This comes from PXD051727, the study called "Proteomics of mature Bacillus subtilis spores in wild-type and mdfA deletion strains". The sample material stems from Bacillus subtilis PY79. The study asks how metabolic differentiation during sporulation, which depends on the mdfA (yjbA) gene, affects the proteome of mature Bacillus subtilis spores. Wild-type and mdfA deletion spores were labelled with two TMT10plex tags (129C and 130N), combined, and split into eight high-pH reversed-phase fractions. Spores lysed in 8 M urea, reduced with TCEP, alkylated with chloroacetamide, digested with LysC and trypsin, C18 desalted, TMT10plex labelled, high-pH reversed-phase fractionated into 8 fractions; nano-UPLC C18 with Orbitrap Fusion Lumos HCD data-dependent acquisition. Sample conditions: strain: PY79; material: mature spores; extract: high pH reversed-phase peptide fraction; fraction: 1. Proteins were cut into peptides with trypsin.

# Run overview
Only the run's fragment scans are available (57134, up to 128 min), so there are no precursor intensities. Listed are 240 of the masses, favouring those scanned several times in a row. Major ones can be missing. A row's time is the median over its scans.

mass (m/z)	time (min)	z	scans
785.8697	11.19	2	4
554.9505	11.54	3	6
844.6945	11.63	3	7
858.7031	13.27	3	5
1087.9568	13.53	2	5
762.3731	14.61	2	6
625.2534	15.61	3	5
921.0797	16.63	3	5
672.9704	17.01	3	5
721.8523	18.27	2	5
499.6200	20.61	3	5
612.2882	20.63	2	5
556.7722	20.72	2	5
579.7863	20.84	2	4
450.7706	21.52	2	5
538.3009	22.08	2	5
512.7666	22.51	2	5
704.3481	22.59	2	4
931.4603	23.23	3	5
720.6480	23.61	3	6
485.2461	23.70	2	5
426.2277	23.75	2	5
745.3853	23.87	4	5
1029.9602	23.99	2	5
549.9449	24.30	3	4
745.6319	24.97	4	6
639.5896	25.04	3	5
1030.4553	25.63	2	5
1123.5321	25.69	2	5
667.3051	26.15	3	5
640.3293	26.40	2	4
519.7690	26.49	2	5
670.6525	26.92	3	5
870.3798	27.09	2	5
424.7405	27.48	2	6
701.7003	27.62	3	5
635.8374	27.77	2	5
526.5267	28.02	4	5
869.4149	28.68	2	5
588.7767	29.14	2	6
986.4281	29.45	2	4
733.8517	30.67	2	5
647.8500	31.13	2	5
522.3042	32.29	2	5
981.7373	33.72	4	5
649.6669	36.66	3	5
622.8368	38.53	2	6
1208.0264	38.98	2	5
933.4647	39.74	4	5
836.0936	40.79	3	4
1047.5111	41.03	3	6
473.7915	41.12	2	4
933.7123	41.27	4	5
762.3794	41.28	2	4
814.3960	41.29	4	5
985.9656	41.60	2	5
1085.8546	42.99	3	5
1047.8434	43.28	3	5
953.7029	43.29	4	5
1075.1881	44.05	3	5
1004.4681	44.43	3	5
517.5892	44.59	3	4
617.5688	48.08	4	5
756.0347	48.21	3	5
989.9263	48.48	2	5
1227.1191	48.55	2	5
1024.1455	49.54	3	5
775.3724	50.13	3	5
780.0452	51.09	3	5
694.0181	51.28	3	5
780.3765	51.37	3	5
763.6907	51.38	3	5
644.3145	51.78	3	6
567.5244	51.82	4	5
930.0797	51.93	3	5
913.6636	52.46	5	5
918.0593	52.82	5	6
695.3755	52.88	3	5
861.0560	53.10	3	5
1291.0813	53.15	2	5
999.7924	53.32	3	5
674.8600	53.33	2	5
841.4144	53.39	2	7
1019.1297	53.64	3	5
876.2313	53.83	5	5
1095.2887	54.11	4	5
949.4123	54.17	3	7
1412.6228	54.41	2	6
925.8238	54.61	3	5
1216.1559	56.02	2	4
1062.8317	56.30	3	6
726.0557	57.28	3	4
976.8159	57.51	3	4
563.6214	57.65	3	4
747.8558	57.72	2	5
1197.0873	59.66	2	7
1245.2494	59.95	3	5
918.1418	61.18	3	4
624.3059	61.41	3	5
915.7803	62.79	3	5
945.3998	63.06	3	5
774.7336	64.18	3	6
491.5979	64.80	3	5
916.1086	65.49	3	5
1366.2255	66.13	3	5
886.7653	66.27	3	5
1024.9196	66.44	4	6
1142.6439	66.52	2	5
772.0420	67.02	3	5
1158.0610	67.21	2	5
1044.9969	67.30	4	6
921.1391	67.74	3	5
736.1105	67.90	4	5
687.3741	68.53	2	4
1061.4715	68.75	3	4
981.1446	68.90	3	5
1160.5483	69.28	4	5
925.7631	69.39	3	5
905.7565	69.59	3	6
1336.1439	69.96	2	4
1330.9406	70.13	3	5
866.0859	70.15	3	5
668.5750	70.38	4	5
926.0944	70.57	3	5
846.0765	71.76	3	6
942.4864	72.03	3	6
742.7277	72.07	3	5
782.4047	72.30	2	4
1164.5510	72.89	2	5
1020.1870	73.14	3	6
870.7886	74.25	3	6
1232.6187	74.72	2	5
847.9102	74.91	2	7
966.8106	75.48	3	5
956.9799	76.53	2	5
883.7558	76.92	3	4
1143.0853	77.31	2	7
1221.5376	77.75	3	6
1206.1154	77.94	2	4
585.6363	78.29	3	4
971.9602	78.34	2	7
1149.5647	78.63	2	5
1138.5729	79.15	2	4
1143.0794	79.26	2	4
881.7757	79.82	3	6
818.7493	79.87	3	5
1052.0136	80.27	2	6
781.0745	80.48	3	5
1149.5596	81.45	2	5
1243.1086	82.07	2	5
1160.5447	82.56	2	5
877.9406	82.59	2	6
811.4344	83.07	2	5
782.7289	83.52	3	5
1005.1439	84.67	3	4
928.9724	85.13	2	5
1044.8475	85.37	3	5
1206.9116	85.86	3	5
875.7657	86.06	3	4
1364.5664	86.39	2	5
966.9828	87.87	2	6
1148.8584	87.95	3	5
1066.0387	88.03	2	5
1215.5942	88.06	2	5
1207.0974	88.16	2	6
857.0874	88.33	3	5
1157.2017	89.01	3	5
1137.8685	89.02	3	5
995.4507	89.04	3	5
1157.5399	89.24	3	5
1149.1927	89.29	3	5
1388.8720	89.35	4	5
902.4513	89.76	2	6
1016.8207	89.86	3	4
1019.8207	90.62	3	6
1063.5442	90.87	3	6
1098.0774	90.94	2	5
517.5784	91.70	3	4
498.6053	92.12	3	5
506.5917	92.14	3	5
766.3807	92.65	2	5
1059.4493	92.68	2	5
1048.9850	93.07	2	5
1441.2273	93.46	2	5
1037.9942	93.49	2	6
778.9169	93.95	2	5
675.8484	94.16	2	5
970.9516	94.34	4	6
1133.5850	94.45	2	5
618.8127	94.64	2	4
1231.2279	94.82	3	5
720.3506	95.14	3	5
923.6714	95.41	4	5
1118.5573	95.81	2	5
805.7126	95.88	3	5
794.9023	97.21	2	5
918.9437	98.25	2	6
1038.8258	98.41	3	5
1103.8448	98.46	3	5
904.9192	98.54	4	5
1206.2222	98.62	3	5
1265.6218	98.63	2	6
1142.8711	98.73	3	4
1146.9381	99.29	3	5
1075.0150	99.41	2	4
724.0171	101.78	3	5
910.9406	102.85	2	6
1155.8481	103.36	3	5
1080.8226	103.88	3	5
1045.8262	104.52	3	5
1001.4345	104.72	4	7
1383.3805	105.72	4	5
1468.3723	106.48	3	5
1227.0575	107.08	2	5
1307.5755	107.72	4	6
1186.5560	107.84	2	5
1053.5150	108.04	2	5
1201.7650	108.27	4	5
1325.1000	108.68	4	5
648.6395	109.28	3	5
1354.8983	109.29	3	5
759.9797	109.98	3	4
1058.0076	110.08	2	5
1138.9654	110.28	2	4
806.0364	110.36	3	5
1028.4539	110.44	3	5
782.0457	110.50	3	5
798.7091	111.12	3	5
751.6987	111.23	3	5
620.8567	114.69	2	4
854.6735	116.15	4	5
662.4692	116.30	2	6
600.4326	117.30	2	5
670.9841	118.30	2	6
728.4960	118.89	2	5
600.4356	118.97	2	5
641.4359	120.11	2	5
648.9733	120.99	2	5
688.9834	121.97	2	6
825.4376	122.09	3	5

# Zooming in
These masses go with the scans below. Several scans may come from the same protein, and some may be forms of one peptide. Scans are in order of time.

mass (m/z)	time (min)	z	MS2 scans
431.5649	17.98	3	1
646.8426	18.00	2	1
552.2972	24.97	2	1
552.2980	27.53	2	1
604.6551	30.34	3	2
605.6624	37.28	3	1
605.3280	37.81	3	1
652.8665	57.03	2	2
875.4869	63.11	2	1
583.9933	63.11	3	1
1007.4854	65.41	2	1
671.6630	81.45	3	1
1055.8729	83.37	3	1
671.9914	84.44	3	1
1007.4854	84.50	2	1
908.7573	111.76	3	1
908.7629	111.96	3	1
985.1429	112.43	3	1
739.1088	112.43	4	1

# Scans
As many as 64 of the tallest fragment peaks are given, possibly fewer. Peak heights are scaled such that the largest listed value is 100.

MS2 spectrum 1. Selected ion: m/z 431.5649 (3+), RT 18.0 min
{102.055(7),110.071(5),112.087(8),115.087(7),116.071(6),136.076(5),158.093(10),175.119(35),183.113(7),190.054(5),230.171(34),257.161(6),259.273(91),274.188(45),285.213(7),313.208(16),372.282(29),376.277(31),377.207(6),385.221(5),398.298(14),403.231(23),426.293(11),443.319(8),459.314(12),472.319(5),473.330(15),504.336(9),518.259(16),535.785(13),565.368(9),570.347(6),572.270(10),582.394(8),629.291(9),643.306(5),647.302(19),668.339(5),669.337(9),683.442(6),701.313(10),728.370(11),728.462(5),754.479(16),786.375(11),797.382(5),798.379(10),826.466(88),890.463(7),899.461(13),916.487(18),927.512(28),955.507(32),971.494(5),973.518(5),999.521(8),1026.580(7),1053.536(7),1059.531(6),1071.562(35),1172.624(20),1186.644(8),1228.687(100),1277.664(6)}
Candidates, best first:
- [TMT6plex]-M[Oxidation]IREDEVR (99%)
Protein: Iron-sulfur cluster carrier protein (salA, P50863)
Ion assignments:
Imm-E 102.055
Imm-R-NH3 112.087
y1-NH3 158.093
y1 175.119
tag ion 230.171
y2-NH3 257.161
y2 274.188
b1 377.207
y3-H2O 385.221
y3 403.231
b2-CH4SO 426.293
y4 518.259
b3-CH4SO 582.394
y5-H2O 629.291
y5 647.302
y6-NH3 786.375
b5-CH4SO 826.466
b5 890.463
y7-NH3 899.461
y7 916.487
b6-CH4SO 955.507

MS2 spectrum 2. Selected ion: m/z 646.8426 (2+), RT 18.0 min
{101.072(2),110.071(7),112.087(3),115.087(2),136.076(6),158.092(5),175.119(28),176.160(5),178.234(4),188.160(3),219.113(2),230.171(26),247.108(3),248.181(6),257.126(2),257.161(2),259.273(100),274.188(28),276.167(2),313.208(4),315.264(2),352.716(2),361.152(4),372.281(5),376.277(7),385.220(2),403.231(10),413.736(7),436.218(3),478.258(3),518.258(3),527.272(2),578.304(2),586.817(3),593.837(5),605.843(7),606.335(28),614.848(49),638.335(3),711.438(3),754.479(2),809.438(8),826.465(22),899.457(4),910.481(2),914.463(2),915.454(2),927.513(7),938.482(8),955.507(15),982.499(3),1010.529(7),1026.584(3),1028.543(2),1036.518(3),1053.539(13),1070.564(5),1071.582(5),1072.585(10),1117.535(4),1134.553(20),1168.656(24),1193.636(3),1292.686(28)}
Same neutral mass as scan 1, in a different charge state and at about the same time. Recurring here: that scan's y1, y2, y3 and y4.
Candidates, best first:
- [TMT6plex]-M[Oxidation]IREDEVR (90%)
Protein: Iron-sulfur cluster carrier protein (salA, P50863)
Ion assignments:
Imm-R-NH3 112.087
y1-NH3 158.092
y1 175.119
tag ion 230.171
y2-NH3 257.161
y2 274.188
y3-H2O 385.220
y3 403.231
y4 518.258
precursor-CH4SO^2 614.848
precursor-NH3^2 638.335
b4-CH4SO 711.438
b5-CH4SO 826.465
y7-NH3 899.457
b6-CH4SO 955.507
precursor 1292.686

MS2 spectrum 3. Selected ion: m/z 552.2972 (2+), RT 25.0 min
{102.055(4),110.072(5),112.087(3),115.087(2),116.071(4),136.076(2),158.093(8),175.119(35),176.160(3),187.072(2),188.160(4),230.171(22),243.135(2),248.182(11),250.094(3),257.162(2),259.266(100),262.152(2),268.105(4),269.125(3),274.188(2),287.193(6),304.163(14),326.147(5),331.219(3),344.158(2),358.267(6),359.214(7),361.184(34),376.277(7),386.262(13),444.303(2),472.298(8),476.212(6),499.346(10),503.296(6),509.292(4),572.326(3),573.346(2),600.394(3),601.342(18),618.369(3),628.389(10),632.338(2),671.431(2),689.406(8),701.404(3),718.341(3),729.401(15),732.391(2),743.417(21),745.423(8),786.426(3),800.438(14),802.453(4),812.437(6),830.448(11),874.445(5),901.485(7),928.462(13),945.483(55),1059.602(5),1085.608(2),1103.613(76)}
Candidates, best first:
- [TMT6plex]-VNELDER (85%)
Protein: Septum site-determining protein DivIVA (divIVA, P71021)
Ion assignments:
Imm-E 102.055
Imm-R-NH3 112.087
y1-NH3 158.093
y1 175.119
tag ion 230.171
y2 304.163
b3 572.326
b5 800.438
Further peaks fit a co-eluting peptide: [TMT6plex]-ELEQTVR [z=2] - y2 274.188, b2 472.298, y4 503.296, b3 601.342, y5 632.338, b4 729.401, y6 745.423, b5 830.448

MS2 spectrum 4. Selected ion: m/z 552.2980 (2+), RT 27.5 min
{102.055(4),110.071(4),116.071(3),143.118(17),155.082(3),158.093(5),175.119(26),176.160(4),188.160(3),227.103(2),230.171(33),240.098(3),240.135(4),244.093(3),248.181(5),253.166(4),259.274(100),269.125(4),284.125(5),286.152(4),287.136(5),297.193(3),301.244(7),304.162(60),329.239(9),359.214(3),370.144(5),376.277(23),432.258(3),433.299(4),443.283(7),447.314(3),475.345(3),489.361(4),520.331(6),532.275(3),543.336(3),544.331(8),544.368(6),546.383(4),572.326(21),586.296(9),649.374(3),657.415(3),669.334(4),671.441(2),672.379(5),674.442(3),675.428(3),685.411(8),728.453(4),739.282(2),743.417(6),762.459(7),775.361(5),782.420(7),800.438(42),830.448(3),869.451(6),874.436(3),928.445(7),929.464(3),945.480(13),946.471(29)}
Same precursor as scan 3, but 3 min later. Recurring here: that scan's b3, b5, y1 and y2.
Candidates, best first:
- [TMT6plex]-VNELDER (99%)
Protein: Septum site-determining protein DivIVA (divIVA, P71021)
Ion assignments:
Imm-E 102.055
y1-NH3 158.093
y1 175.119
tag ion 230.171
y2-H2O 286.152
y2-NH3 287.136
a1 301.244
y2 304.162
b1 329.239
b2 443.283
y4 532.275
a3 544.331
b3 572.326
a4 657.415
b4 685.411
y6 775.361
b5-H2O 782.420
b5 800.438

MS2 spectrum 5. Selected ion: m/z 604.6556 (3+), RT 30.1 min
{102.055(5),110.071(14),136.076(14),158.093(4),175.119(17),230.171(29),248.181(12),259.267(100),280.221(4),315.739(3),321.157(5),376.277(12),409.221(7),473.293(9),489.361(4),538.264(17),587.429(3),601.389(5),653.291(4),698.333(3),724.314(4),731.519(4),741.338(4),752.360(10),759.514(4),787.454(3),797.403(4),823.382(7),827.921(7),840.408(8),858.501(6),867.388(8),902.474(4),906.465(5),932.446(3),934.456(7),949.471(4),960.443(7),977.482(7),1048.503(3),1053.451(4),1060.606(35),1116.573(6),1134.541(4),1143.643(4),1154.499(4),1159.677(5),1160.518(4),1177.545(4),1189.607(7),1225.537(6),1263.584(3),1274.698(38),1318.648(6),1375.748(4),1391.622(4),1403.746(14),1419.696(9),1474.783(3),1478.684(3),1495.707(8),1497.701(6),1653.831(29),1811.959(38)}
Candidates, best first:
- [TMT6plex]-K[TMT6plex]ATADDVDEAYR (99%)
Protein: Benzaldehyde dehydrogenase YfmT (yfmT, O06478)
Ion assignments:
Imm-E 102.055
Imm-Y 136.076
y1-NH3 158.093
y1 175.119
tag ion 230.171
y2-NH3 321.157
y3 409.221
b5^2 473.293
y4 538.264
b1 587.429
y5 653.291
a3 731.519
y6 752.360
b3 759.514
y7 867.388
y9 1053.451
b6 1060.606
y10 1154.499
b7 1159.677
y11 1225.537
b8 1274.698
a9 1375.748
b9 1403.746
b10 1474.783
precursor 1811.959

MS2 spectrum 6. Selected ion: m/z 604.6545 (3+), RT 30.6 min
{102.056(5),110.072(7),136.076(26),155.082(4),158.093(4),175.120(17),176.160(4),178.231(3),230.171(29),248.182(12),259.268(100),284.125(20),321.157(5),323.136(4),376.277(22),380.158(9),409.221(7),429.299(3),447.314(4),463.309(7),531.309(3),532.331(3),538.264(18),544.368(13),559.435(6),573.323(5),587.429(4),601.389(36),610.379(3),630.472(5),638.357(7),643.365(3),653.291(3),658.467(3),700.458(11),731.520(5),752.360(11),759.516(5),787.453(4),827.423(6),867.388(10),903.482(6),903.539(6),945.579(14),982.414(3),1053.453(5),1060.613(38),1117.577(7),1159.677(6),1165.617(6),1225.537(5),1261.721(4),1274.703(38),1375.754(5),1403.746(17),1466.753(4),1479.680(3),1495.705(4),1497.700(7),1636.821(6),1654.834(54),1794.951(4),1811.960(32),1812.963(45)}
Same precursor as scan 5 and at about the same time. Recurring here: that scan's y1, y3, y4, y5, y6, y7, y9 and y11.
Candidates, best first:
- [TMT6plex]-K[TMT6plex]ATADDVDEAYR (99%)
Protein: Benzaldehyde dehydrogenase YfmT (yfmT, O06478)
Ion assignments:
Imm-E 102.056
Imm-Y 136.076
y1-NH3 158.093
y1 175.120
tag ion 230.171
y2-NH3 321.157
y3 409.221
y4 538.264
a1 559.435
b1 587.429
a2 630.472
y5 653.291
b2 658.467
a3 731.520
y6 752.360
b3 759.516
y7 867.388
b5 945.579
y8 982.414
y9 1053.453
b6 1060.613
b7 1159.677
y11 1225.537
b8 1274.703
a9 1375.754
b9 1403.746
precursor 1811.960
precursor 13C 1812.963

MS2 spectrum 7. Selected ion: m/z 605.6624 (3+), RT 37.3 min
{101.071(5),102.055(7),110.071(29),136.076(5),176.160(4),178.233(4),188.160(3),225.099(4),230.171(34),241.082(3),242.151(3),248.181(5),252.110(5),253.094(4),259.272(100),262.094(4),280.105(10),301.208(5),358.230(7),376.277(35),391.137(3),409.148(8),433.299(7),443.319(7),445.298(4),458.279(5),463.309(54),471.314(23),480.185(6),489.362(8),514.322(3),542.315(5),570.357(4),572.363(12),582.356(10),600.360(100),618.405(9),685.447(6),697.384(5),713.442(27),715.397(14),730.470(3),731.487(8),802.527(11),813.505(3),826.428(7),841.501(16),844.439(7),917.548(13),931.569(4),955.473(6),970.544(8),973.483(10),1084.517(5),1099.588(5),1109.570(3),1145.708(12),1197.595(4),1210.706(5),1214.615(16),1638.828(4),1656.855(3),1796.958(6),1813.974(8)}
Candidates, best first:
- [TMT6plex]-AGLELQEEDHSK[TMT6plex] at M+1 (99%)
Protein: Protein AroA(G) (aroA, P39912)
Ion assignments:
Imm-Q 101.071
Imm-E 102.055
Imm-H 110.071
internal-HS 225.099
tag ion 230.171
internal-LQ 242.151
internal-DH 253.094
b1 301.208
b2 358.230
y1 376.277
a3 443.319
y2-H2O 445.298
y2 463.309
b3 471.314
a4 572.363
y3-H2O 582.356
b4 600.360
a5 685.447
y4-H2O 697.384
b5 713.442
y4 715.397
a6 813.505
y5-H2O 826.428
b6 841.501
y5 844.439
y6-H2O 955.473
b7 970.544
y6 973.483
y7-NH3 1084.517
b8 1099.588
b9-NH3 1197.595
b9 1214.615
precursor 1813.974

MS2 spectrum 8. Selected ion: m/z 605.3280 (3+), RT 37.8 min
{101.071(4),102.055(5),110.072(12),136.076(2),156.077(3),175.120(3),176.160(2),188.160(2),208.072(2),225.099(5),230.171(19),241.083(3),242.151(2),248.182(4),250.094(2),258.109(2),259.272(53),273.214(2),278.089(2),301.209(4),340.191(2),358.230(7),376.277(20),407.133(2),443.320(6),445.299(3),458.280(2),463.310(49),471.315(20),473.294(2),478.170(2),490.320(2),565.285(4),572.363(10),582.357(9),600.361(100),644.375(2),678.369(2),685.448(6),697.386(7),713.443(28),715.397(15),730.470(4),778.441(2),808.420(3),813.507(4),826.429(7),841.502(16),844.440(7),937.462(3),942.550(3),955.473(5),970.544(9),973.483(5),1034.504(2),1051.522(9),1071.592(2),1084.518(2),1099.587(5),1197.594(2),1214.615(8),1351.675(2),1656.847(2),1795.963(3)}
Candidates, best first:
- [TMT6plex]-AGLELQEEDHSK[TMT6plex] (99%)
Protein: Protein AroA(G) (aroA, P39912)
Ion assignments:
Imm-Q 101.071
Imm-E 102.055
Imm-H 110.072
internal-HS 225.099
tag ion 230.171
internal-LQ 242.151
internal-QE 258.109
a1 273.214
b1 301.209
b2 358.230
y1 376.277
a3 443.320
y2-H2O 445.299
y2 463.310
b3 471.315
a4 572.363
y3-H2O 582.357
b4 600.361
a5 685.448
y4-H2O 697.386
b5 713.443
y4 715.397
a6 813.507
y5-H2O 826.429
b6 841.502
y5 844.440
a7 942.550
y6-H2O 955.473
b7 970.544
y6 973.483
a8 1071.592
y7-NH3 1084.518
b8 1099.587
b9-NH3 1197.594
b9 1214.615
b10 1351.675

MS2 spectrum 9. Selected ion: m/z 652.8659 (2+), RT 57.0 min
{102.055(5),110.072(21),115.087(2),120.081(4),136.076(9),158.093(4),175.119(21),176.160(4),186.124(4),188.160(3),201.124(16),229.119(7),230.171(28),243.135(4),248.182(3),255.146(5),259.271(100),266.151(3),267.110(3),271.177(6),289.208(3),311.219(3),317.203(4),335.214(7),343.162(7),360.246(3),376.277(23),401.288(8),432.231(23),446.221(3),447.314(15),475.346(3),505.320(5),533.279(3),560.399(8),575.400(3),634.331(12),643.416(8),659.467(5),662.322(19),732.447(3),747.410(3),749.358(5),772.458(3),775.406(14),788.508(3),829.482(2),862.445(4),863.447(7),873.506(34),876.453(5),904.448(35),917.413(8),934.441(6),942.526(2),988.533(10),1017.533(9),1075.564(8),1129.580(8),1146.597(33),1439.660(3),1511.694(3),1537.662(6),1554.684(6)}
Candidates, best first:
- [TMT6plex]-SN[Deamidated]TELELLR (99%)
Protein: Protein AroA(G) (aroA, P39912)
Ion assignments:
Imm-E 102.055
y1-NH3 158.093
y1 175.119
tag ion 230.171
y2-NH3 271.177
a1 289.208
b1 317.203
y3 401.288
b2 432.231
b3 533.279
a4 634.331
y5 643.416
b4 662.322
a5 747.410
y6 772.458
b5 775.406
y7 873.506
a6 876.453
b6 904.448
y8 988.533
b7 1017.533

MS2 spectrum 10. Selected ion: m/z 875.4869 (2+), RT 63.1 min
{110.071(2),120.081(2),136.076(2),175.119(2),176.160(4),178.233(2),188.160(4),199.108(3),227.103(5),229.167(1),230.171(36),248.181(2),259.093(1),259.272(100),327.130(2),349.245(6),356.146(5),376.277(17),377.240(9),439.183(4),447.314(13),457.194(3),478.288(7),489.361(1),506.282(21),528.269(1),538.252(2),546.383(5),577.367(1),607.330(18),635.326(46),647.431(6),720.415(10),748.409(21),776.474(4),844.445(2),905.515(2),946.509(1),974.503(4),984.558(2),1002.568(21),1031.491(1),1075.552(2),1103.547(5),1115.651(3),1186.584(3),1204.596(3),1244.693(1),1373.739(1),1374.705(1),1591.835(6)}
Candidates, best first:
- [TMT6plex]-FEELPEETVAK[TMT6plex] (99%)
Protein: Iron-sulfur cluster carrier protein (salA, P50863)
Ion assignments:
Imm-F 120.081
internal-PE-CO 199.108
internal-PE 227.103
tag ion 230.171
internal-EE 259.093
a1 349.245
internal-PEE 356.146
y1 376.277
b1 377.240
y2 447.314
internal-PEET 457.194
a2 478.288
b2 506.282
y3 546.383
a3 607.330
b3 635.326
y4 647.431
a4 720.415
b4 748.409
y5 776.474
y6 905.515
a6 946.509
b6 974.503
y7-H2O 984.558
y7 1002.568
a7 1075.552
b7 1103.547
y8 1115.651
b8-H2O 1186.584
b8 1204.596
y9 1244.693
y10 1373.739
b10 1374.705

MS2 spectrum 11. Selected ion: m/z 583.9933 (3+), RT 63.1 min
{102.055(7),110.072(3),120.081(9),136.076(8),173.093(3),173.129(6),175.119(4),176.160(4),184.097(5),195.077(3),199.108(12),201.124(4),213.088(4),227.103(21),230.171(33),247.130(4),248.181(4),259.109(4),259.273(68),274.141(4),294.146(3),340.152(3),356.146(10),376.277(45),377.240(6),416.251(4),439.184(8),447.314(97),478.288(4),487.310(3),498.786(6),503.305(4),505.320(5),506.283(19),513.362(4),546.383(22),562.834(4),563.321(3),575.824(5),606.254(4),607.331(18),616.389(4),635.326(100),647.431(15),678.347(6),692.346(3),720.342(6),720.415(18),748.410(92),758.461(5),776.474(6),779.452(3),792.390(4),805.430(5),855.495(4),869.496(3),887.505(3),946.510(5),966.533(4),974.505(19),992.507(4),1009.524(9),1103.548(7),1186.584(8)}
Same neutral mass as scan 10, at another charge and at about the same time. Recurring here: that scan's b4, b6, b7, y1, y2, y3, y4 and y5.
Candidates, best first:
- [TMT6plex]-FEELPEETVAK[TMT6plex] (99%)
Protein: Iron-sulfur cluster carrier protein (salA, P50863)
Ion assignments:
Imm-E 102.055
Imm-F 120.081
internal-TV-CO 173.129
internal-PE-CO 199.108
internal-TV 201.124
internal-PE 227.103
tag ion 230.171
internal-PEE 356.146
y1 376.277
b1 377.240
y2 447.314
a2 478.288
b2 506.283
y3 546.383
a3 607.331
b3 635.326
y4 647.431
a4 720.415
b4 748.410
y5-H2O 758.461
y5 776.474
y6-H2O 887.505
a6 946.510
b6 974.505
b7 1103.548
b8-H2O 1186.584

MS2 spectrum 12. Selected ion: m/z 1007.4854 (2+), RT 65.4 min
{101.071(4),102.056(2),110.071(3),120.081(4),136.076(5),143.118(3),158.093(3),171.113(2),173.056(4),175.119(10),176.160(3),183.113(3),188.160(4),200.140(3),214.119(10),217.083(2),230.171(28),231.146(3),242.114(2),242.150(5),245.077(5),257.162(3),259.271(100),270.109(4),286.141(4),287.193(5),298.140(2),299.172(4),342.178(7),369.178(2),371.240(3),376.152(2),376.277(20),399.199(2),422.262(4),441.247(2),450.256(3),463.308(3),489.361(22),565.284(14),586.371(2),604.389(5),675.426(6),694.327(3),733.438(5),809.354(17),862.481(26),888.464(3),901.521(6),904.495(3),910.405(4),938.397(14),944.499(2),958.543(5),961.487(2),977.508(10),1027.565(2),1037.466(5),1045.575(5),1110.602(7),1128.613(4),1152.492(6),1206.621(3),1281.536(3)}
Candidates, best first:
- [TMT6plex]-GYDEDEVN[Deamidated]EFLAQVR (99%)
Protein: Septum site-determining protein DivIVA (divIVA, P71021)
Ion assignments:
Imm-Q 101.071
Imm-E 102.056
Imm-F 120.081
Imm-Y 136.076
y1-NH3 158.093
y1 175.119
tag ion 230.171
y2-NH3 257.162
b1 287.193
internal-AQV 299.172
a2 422.262
b2 450.256
b3 565.284
y5 586.371
b4 694.327
y6 733.438
b5 809.354
y7 862.481
a6 910.405
b6 938.397
y8 977.508
b7 1037.466
b8 1152.492
b9 1281.536

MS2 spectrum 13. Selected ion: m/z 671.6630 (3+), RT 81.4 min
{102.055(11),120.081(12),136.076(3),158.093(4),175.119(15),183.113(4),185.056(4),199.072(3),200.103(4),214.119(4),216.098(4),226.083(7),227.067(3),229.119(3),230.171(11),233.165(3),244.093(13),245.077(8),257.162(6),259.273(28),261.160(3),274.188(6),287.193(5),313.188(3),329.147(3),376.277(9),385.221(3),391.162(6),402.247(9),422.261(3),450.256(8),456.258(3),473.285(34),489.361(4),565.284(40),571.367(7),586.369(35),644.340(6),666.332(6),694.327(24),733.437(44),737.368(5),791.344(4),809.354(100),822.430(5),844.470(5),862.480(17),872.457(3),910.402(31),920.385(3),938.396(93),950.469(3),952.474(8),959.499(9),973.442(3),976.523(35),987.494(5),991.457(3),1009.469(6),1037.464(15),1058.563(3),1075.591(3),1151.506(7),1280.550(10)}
Relative to scan 12, this peptide measures about 0.99 Da lighter. Shared peaks include scan 12's b4, b5, b6, b7, y1, y5, y6 and y7. Moved by the same mass: scan 12's b8 to 1151.506, b9 to 1280.550, y8 to 976.523.
Candidates, best first:
- [TMT6plex]-GYDEDEVNEFLAQVR (99%)
Protein: Septum site-determining protein DivIVA (divIVA, P71021)
Ion assignments:
Imm-E 102.055
Imm-F 120.081
Imm-Y 136.076
y1-NH3 158.093
y1 175.119
internal-AQ 200.103
internal-VN 214.119
internal-NE-CO 216.098
internal-NE-H2O 226.083
internal-DE-H2O 227.067
internal-EV 229.119
tag ion 230.171
internal-FL-CO 233.165
internal-NE 244.093
internal-DE 245.077
y2-NH3 257.162
internal-FL 261.160
y2 274.188
b1 287.193
internal-LAQ 313.188
y3-NH3 385.221
internal-NEF 391.162
y3 402.247
a2 422.261
b2 450.256
y4-NH3 456.258
y4 473.285
b3 565.284
y5 586.369
a4 666.332
b4 694.327
y6 733.437
b5-H2O 791.344
b5 809.354
y7-H2O 844.470
y7 862.480
a6 910.402
b6-H2O 920.385
b6 938.396
y8-NH3 959.499
y8 976.523
a7 1009.469
b7 1037.464
y9-NH3 1058.563
y9 1075.591
b8 1151.506
b9 1280.550

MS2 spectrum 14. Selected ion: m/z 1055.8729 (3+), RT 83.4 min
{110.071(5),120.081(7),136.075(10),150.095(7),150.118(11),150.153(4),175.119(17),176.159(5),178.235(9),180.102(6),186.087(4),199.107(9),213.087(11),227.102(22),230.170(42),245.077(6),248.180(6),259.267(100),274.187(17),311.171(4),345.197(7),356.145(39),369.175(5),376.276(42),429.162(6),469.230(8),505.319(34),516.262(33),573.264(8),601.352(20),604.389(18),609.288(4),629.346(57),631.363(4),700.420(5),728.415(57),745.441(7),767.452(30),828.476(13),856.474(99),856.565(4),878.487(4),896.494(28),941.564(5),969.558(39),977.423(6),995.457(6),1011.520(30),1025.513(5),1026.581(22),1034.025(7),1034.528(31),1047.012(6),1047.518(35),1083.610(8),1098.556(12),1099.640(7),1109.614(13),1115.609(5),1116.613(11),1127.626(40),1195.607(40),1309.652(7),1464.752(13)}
Candidates, best first: no reliable match

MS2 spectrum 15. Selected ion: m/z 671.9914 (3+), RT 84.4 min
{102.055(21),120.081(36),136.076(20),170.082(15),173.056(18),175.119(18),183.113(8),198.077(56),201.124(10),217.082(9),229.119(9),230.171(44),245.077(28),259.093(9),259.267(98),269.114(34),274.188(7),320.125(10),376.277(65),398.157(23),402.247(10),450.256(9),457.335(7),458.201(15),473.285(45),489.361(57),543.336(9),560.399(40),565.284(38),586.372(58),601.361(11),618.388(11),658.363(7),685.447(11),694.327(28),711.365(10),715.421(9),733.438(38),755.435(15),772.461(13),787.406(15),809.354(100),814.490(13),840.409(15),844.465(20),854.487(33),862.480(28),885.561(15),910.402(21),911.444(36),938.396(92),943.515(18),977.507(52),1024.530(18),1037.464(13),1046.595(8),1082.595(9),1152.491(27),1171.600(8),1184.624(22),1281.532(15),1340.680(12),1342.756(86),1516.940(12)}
The same neutral mass as scan 12, in a different charge state, but 19 min later. Shared peaks include that scan's b7, b8, b9, y1, y5, y6, y7 and y8.
Candidates, best first:
- [TMT6plex]-GYDEDEVN[Deamidated]EFLAQVR (99%)
Protein: Septum site-determining protein DivIVA (divIVA, P71021)
Ion assignments:
Imm-E 102.055
Imm-F 120.081
Imm-Y 136.076
y1 175.119
tag ion 230.171
y2 274.188
y3 402.247
b2 450.256
y4 473.285
b3 565.284
y5 586.372
b4 694.327
y6 733.438
b5 809.354
y7-H2O 844.465
y7 862.480
a6 910.402
b6 938.396
y8 977.507
b7 1037.464
b8 1152.491
b9 1281.532

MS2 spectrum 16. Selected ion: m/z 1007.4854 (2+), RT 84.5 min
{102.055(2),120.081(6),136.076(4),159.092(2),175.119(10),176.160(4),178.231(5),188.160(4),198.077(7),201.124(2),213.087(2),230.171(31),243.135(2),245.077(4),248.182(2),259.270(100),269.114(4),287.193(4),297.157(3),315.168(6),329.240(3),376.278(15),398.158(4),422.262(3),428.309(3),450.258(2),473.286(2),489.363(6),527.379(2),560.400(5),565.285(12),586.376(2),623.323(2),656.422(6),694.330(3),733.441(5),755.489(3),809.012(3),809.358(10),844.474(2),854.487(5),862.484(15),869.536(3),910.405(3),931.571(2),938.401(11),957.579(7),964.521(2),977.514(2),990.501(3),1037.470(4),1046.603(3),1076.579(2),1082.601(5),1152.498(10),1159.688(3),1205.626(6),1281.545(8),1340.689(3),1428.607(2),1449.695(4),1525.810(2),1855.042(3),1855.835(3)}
The same precursor as scan 12, but 19 min later. Shared peaks include that scan's b7, b8, b9, y1, y5, y6, y7 and y8.
Candidates, best first:
- [TMT6plex]-GYDEDEVN[Deamidated]EFLAQVR (99%)
Protein: Septum site-determining protein DivIVA (divIVA, P71021)
Ion assignments:
Imm-E 102.055
Imm-F 120.081
Imm-Y 136.076
y1 175.119
tag ion 230.171
b1 287.193
a2 422.262
b2 450.258
y4 473.286
b3 565.285
y5 586.376
b4 694.330
y6 733.441
b5 809.358
y7-H2O 844.474
y7 862.484
a6 910.405
b6 938.401
y8 977.514
b7 1037.470
y9 1076.579
b8 1152.498
y10 1205.626
b9 1281.545
b10 1428.607
y12 1449.695

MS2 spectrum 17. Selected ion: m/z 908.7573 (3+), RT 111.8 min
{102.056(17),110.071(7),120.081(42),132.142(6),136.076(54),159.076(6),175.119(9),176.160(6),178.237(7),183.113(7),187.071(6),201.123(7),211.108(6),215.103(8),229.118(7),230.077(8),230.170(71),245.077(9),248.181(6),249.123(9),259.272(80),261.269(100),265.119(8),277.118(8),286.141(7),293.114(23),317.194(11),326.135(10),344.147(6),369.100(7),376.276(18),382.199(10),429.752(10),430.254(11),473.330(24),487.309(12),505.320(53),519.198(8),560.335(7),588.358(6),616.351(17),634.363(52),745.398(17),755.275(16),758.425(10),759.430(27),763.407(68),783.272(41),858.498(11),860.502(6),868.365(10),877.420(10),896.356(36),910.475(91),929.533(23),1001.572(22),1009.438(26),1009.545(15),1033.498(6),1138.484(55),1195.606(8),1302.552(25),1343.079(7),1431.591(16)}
Candidates, best first:
- NDDWDHLLEYEVDAVFEEK[TMT6plex]E (99%)
Protein: Septum site-determining protein DivIVA (divIVA, P71021)
Ion assignments:
Imm-E 102.056
Imm-H 110.071
Imm-F 120.081
Imm-Y 136.076
internal-DA-CO 159.076
internal-DA 187.071
internal-EV-CO 201.123
internal-EV-H2O 211.108
internal-VD 215.103
internal-EV 229.118
b2 230.077
tag ion 230.170
internal-FE-CO 249.123
internal-EY-CO 265.119
internal-FE 277.118
internal-VDA 286.141
internal-EY 293.114
internal-EVD-H2O 326.135
internal-EVD 344.147
y2-H2O 487.309
y2 505.320
y3-H2O 616.351
y3 634.363
y4-H2O 745.398
a6 755.275
y4 763.407
b6 783.272
a7 868.365
b7 896.356
y5 910.475
b8 1009.438
y6 1009.545
b9 1138.484
y8 1195.606

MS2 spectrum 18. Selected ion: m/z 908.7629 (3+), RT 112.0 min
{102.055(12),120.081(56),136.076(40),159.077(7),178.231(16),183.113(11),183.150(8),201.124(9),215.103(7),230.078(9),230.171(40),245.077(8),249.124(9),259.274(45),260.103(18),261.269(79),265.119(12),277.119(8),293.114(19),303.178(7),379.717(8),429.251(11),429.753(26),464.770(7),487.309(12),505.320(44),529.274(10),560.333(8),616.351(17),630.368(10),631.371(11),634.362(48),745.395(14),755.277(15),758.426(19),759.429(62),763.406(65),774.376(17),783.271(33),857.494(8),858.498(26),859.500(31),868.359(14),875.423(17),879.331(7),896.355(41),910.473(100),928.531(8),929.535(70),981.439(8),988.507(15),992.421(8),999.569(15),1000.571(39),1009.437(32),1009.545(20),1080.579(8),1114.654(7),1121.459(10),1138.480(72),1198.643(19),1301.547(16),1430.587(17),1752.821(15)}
The same precursor as scan 17 and at about the same time. The peaks in common include that scan's b7, b8, b9, y2, y3, y4, y5 and y6.
Candidates, best first:
- NDDWDHLLEYEVDAVFEEK[TMT6plex]E (90%)
Protein: Septum site-determining protein DivIVA (divIVA, P71021)
Ion assignments:
Imm-E 102.055
Imm-F 120.081
Imm-Y 136.076
internal-VD 215.103
b2 230.078
tag ion 230.171
internal-FE-CO 249.124
internal-EY-CO 265.119
internal-FE 277.119
internal-EY 293.114
y2-H2O 487.309
y2 505.320
y3-H2O 616.351
y3 634.362
y4-H2O 745.395
a6 755.277
y4 763.406
b6 783.271
a7 868.359
b7-NH3 879.331
b7 896.355
y5 910.473
b16^2 981.439
b8-NH3 992.421
b8 1009.437
y6 1009.545
y7 1080.579
b9-NH3 1121.459
b9 1138.480
b10 1301.547
b11 1430.587

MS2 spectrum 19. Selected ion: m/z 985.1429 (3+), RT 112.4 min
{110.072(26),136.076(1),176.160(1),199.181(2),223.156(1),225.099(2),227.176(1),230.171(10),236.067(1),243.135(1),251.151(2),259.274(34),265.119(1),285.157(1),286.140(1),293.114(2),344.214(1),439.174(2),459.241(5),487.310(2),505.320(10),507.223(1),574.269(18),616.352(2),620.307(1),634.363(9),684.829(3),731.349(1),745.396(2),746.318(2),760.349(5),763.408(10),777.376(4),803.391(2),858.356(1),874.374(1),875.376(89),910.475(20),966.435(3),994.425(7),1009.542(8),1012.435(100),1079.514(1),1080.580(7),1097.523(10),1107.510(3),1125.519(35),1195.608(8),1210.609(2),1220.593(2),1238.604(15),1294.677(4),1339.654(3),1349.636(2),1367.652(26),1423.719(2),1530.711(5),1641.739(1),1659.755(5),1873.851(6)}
Relative to scan 18, the neutral mass is about 229.14 Da heavier. Shared peaks include scan 18's y2, y3, y4, y5, y6 and y7. Shifted by that mass: that scan's b7 to 1125.519, b8 to 1238.604, b10 to 1530.711, b11 to 1659.755.
Candidates, best first:
- [TMT6plex]-NDDWDHLLEYEVDAVFEEK[TMT6plex]E (99%)
Protein: Septum site-determining protein DivIVA (divIVA, P71021)
Ion assignments:
Imm-H 110.072
Imm-Y 136.076
internal-LL-CO 199.181
internal-HL-CO 223.156
internal-LL 227.176
tag ion 230.171
internal-LE 243.135
internal-HL 251.151
internal-EY-CO 265.119
internal-VDA 286.140
internal-EY 293.114
b1 344.214
internal-WDH 439.174
b2 459.241
y2-H2O 487.310
y2 505.320
b3 574.269
y3-H2O 616.352
y3 634.363
y4-H2O 745.396
b4 760.349
y4 763.408
b5-NH3 858.356
b5 875.376
y5 910.475
b6-H2O 994.425
y6 1009.542
b6 1012.435
y7 1080.580
a7 1097.523
b7-H2O 1107.510
b7 1125.519
y8 1195.608
a8 1210.609
b8-H2O 1220.593
b8 1238.604
y9 1294.677
a9 1339.654
b9-H2O 1349.636
b9 1367.652
y10 1423.719
b10 1530.711
b11-H2O 1641.739
b11 1659.755
b13 1873.851

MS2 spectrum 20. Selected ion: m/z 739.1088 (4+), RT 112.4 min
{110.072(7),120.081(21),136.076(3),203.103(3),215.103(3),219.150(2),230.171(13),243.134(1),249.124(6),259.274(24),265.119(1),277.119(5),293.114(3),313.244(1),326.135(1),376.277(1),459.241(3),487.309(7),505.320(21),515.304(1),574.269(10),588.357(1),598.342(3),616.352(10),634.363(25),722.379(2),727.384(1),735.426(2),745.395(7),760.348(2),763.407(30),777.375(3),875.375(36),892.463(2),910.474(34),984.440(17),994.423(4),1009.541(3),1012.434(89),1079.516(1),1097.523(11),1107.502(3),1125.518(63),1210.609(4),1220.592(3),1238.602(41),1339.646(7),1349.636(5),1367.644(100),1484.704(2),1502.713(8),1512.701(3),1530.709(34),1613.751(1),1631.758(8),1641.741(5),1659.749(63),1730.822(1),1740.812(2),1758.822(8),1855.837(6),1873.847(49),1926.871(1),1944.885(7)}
The same neutral mass as scan 19, in a different charge state and at about the same time. Shared peaks include that scan's b10, b11, b13, y2, y3, y4, y5 and y6.
Candidates, best first:
- [TMT6plex]-NDDWDHLLEYEVDAVFEEK[TMT6plex]E (99%)
Protein: Septum site-determining protein DivIVA (divIVA, P71021)
Ion assignments:
Imm-H 110.072
Imm-F 120.081
Imm-Y 136.076
internal-VD 215.103
tag ion 230.171
internal-LE 243.134
internal-FE-CO 249.124
internal-EY-CO 265.119
internal-FE 277.119
internal-EY 293.114
b2 459.241
y2-H2O 487.309
y2 505.320
b3 574.269
y3-H2O 616.352
y3 634.363
y4-H2O 745.395
b4 760.348
y4 763.407
b5 875.375
y5-H2O 892.463
y5 910.474
a6 984.440
b6-H2O 994.423
y6 1009.541
b6 1012.434
a7 1097.523
b7-H2O 1107.502
b7 1125.518
a8 1210.609
b8-H2O 1220.592
b8 1238.602
a9 1339.646
b9-H2O 1349.636
b9 1367.644
a10 1502.713
b10-H2O 1512.701
b10 1530.709
a11 1631.758
b11-H2O 1641.741
b11 1659.749
a12 1730.822
b12-H2O 1740.812
b12 1758.822
b13-H2O 1855.837
b13 1873.847
b14-H2O 1926.871
b14 1944.885

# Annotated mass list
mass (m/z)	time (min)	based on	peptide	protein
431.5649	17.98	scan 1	[TMT6plex]-M[Oxidation]IREDEVR	salA
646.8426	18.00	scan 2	[TMT6plex]-M[Oxidation]IREDEVR	salA
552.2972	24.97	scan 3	[TMT6plex]-VNELDER	divIVA
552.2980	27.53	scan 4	[TMT6plex]-VNELDER	divIVA
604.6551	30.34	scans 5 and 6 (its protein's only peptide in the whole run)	[TMT6plex]-K[TMT6plex]ATADDVDEAYR	yfmT (rests on one peptide)
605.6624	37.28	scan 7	[TMT6plex]-AGLELQEEDHSK[TMT6plex] at M+1	aroA
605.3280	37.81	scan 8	[TMT6plex]-AGLELQEEDHSK[TMT6plex]	aroA
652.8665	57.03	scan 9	[TMT6plex]-SN[Deamidated]TELELLR	aroA
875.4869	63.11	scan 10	[TMT6plex]-FEELPEETVAK[TMT6plex]	salA
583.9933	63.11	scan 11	[TMT6plex]-FEELPEETVAK[TMT6plex]	salA
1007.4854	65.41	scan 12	[TMT6plex]-GYDEDEVN[Deamidated]EFLAQVR	divIVA
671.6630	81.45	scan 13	[TMT6plex]-GYDEDEVNEFLAQVR	divIVA
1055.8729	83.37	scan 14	not assigned	-
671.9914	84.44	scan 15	[TMT6plex]-GYDEDEVN[Deamidated]EFLAQVR	divIVA
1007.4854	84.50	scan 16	[TMT6plex]-GYDEDEVN[Deamidated]EFLAQVR	divIVA
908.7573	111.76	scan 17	NDDWDHLLEYEVDAVFEEK[TMT6plex]E	divIVA
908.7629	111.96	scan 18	NDDWDHLLEYEVDAVFEEK[TMT6plex]E	divIVA
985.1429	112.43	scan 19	[TMT6plex]-NDDWDHLLEYEVDAVFEEK[TMT6plex]E	divIVA
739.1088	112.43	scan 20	[TMT6plex]-NDDWDHLLEYEVDAVFEEK[TMT6plex]E	divIVA

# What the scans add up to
- Scans 1, 2, 10 and 11: 2 peptides of Iron-sulfur cluster carrier protein (salA, P50863). These scans cover residues 1-8 and 78-88 of its 352 residues.
- Scans 3, 4, 12, 13, 15, 16, 17, 18, 19 and 20: 3 peptides of Septum site-determining protein DivIVA (divIVA, P71021). These scans cover residues 19-33, 50-56 and 145-164 of its 164 residues.
- Scans 7, 8 and 9: 2 peptides of Protein AroA(G) (aroA, P39912). These scans cover residues 2-10 and 81-92 of its 358 residues.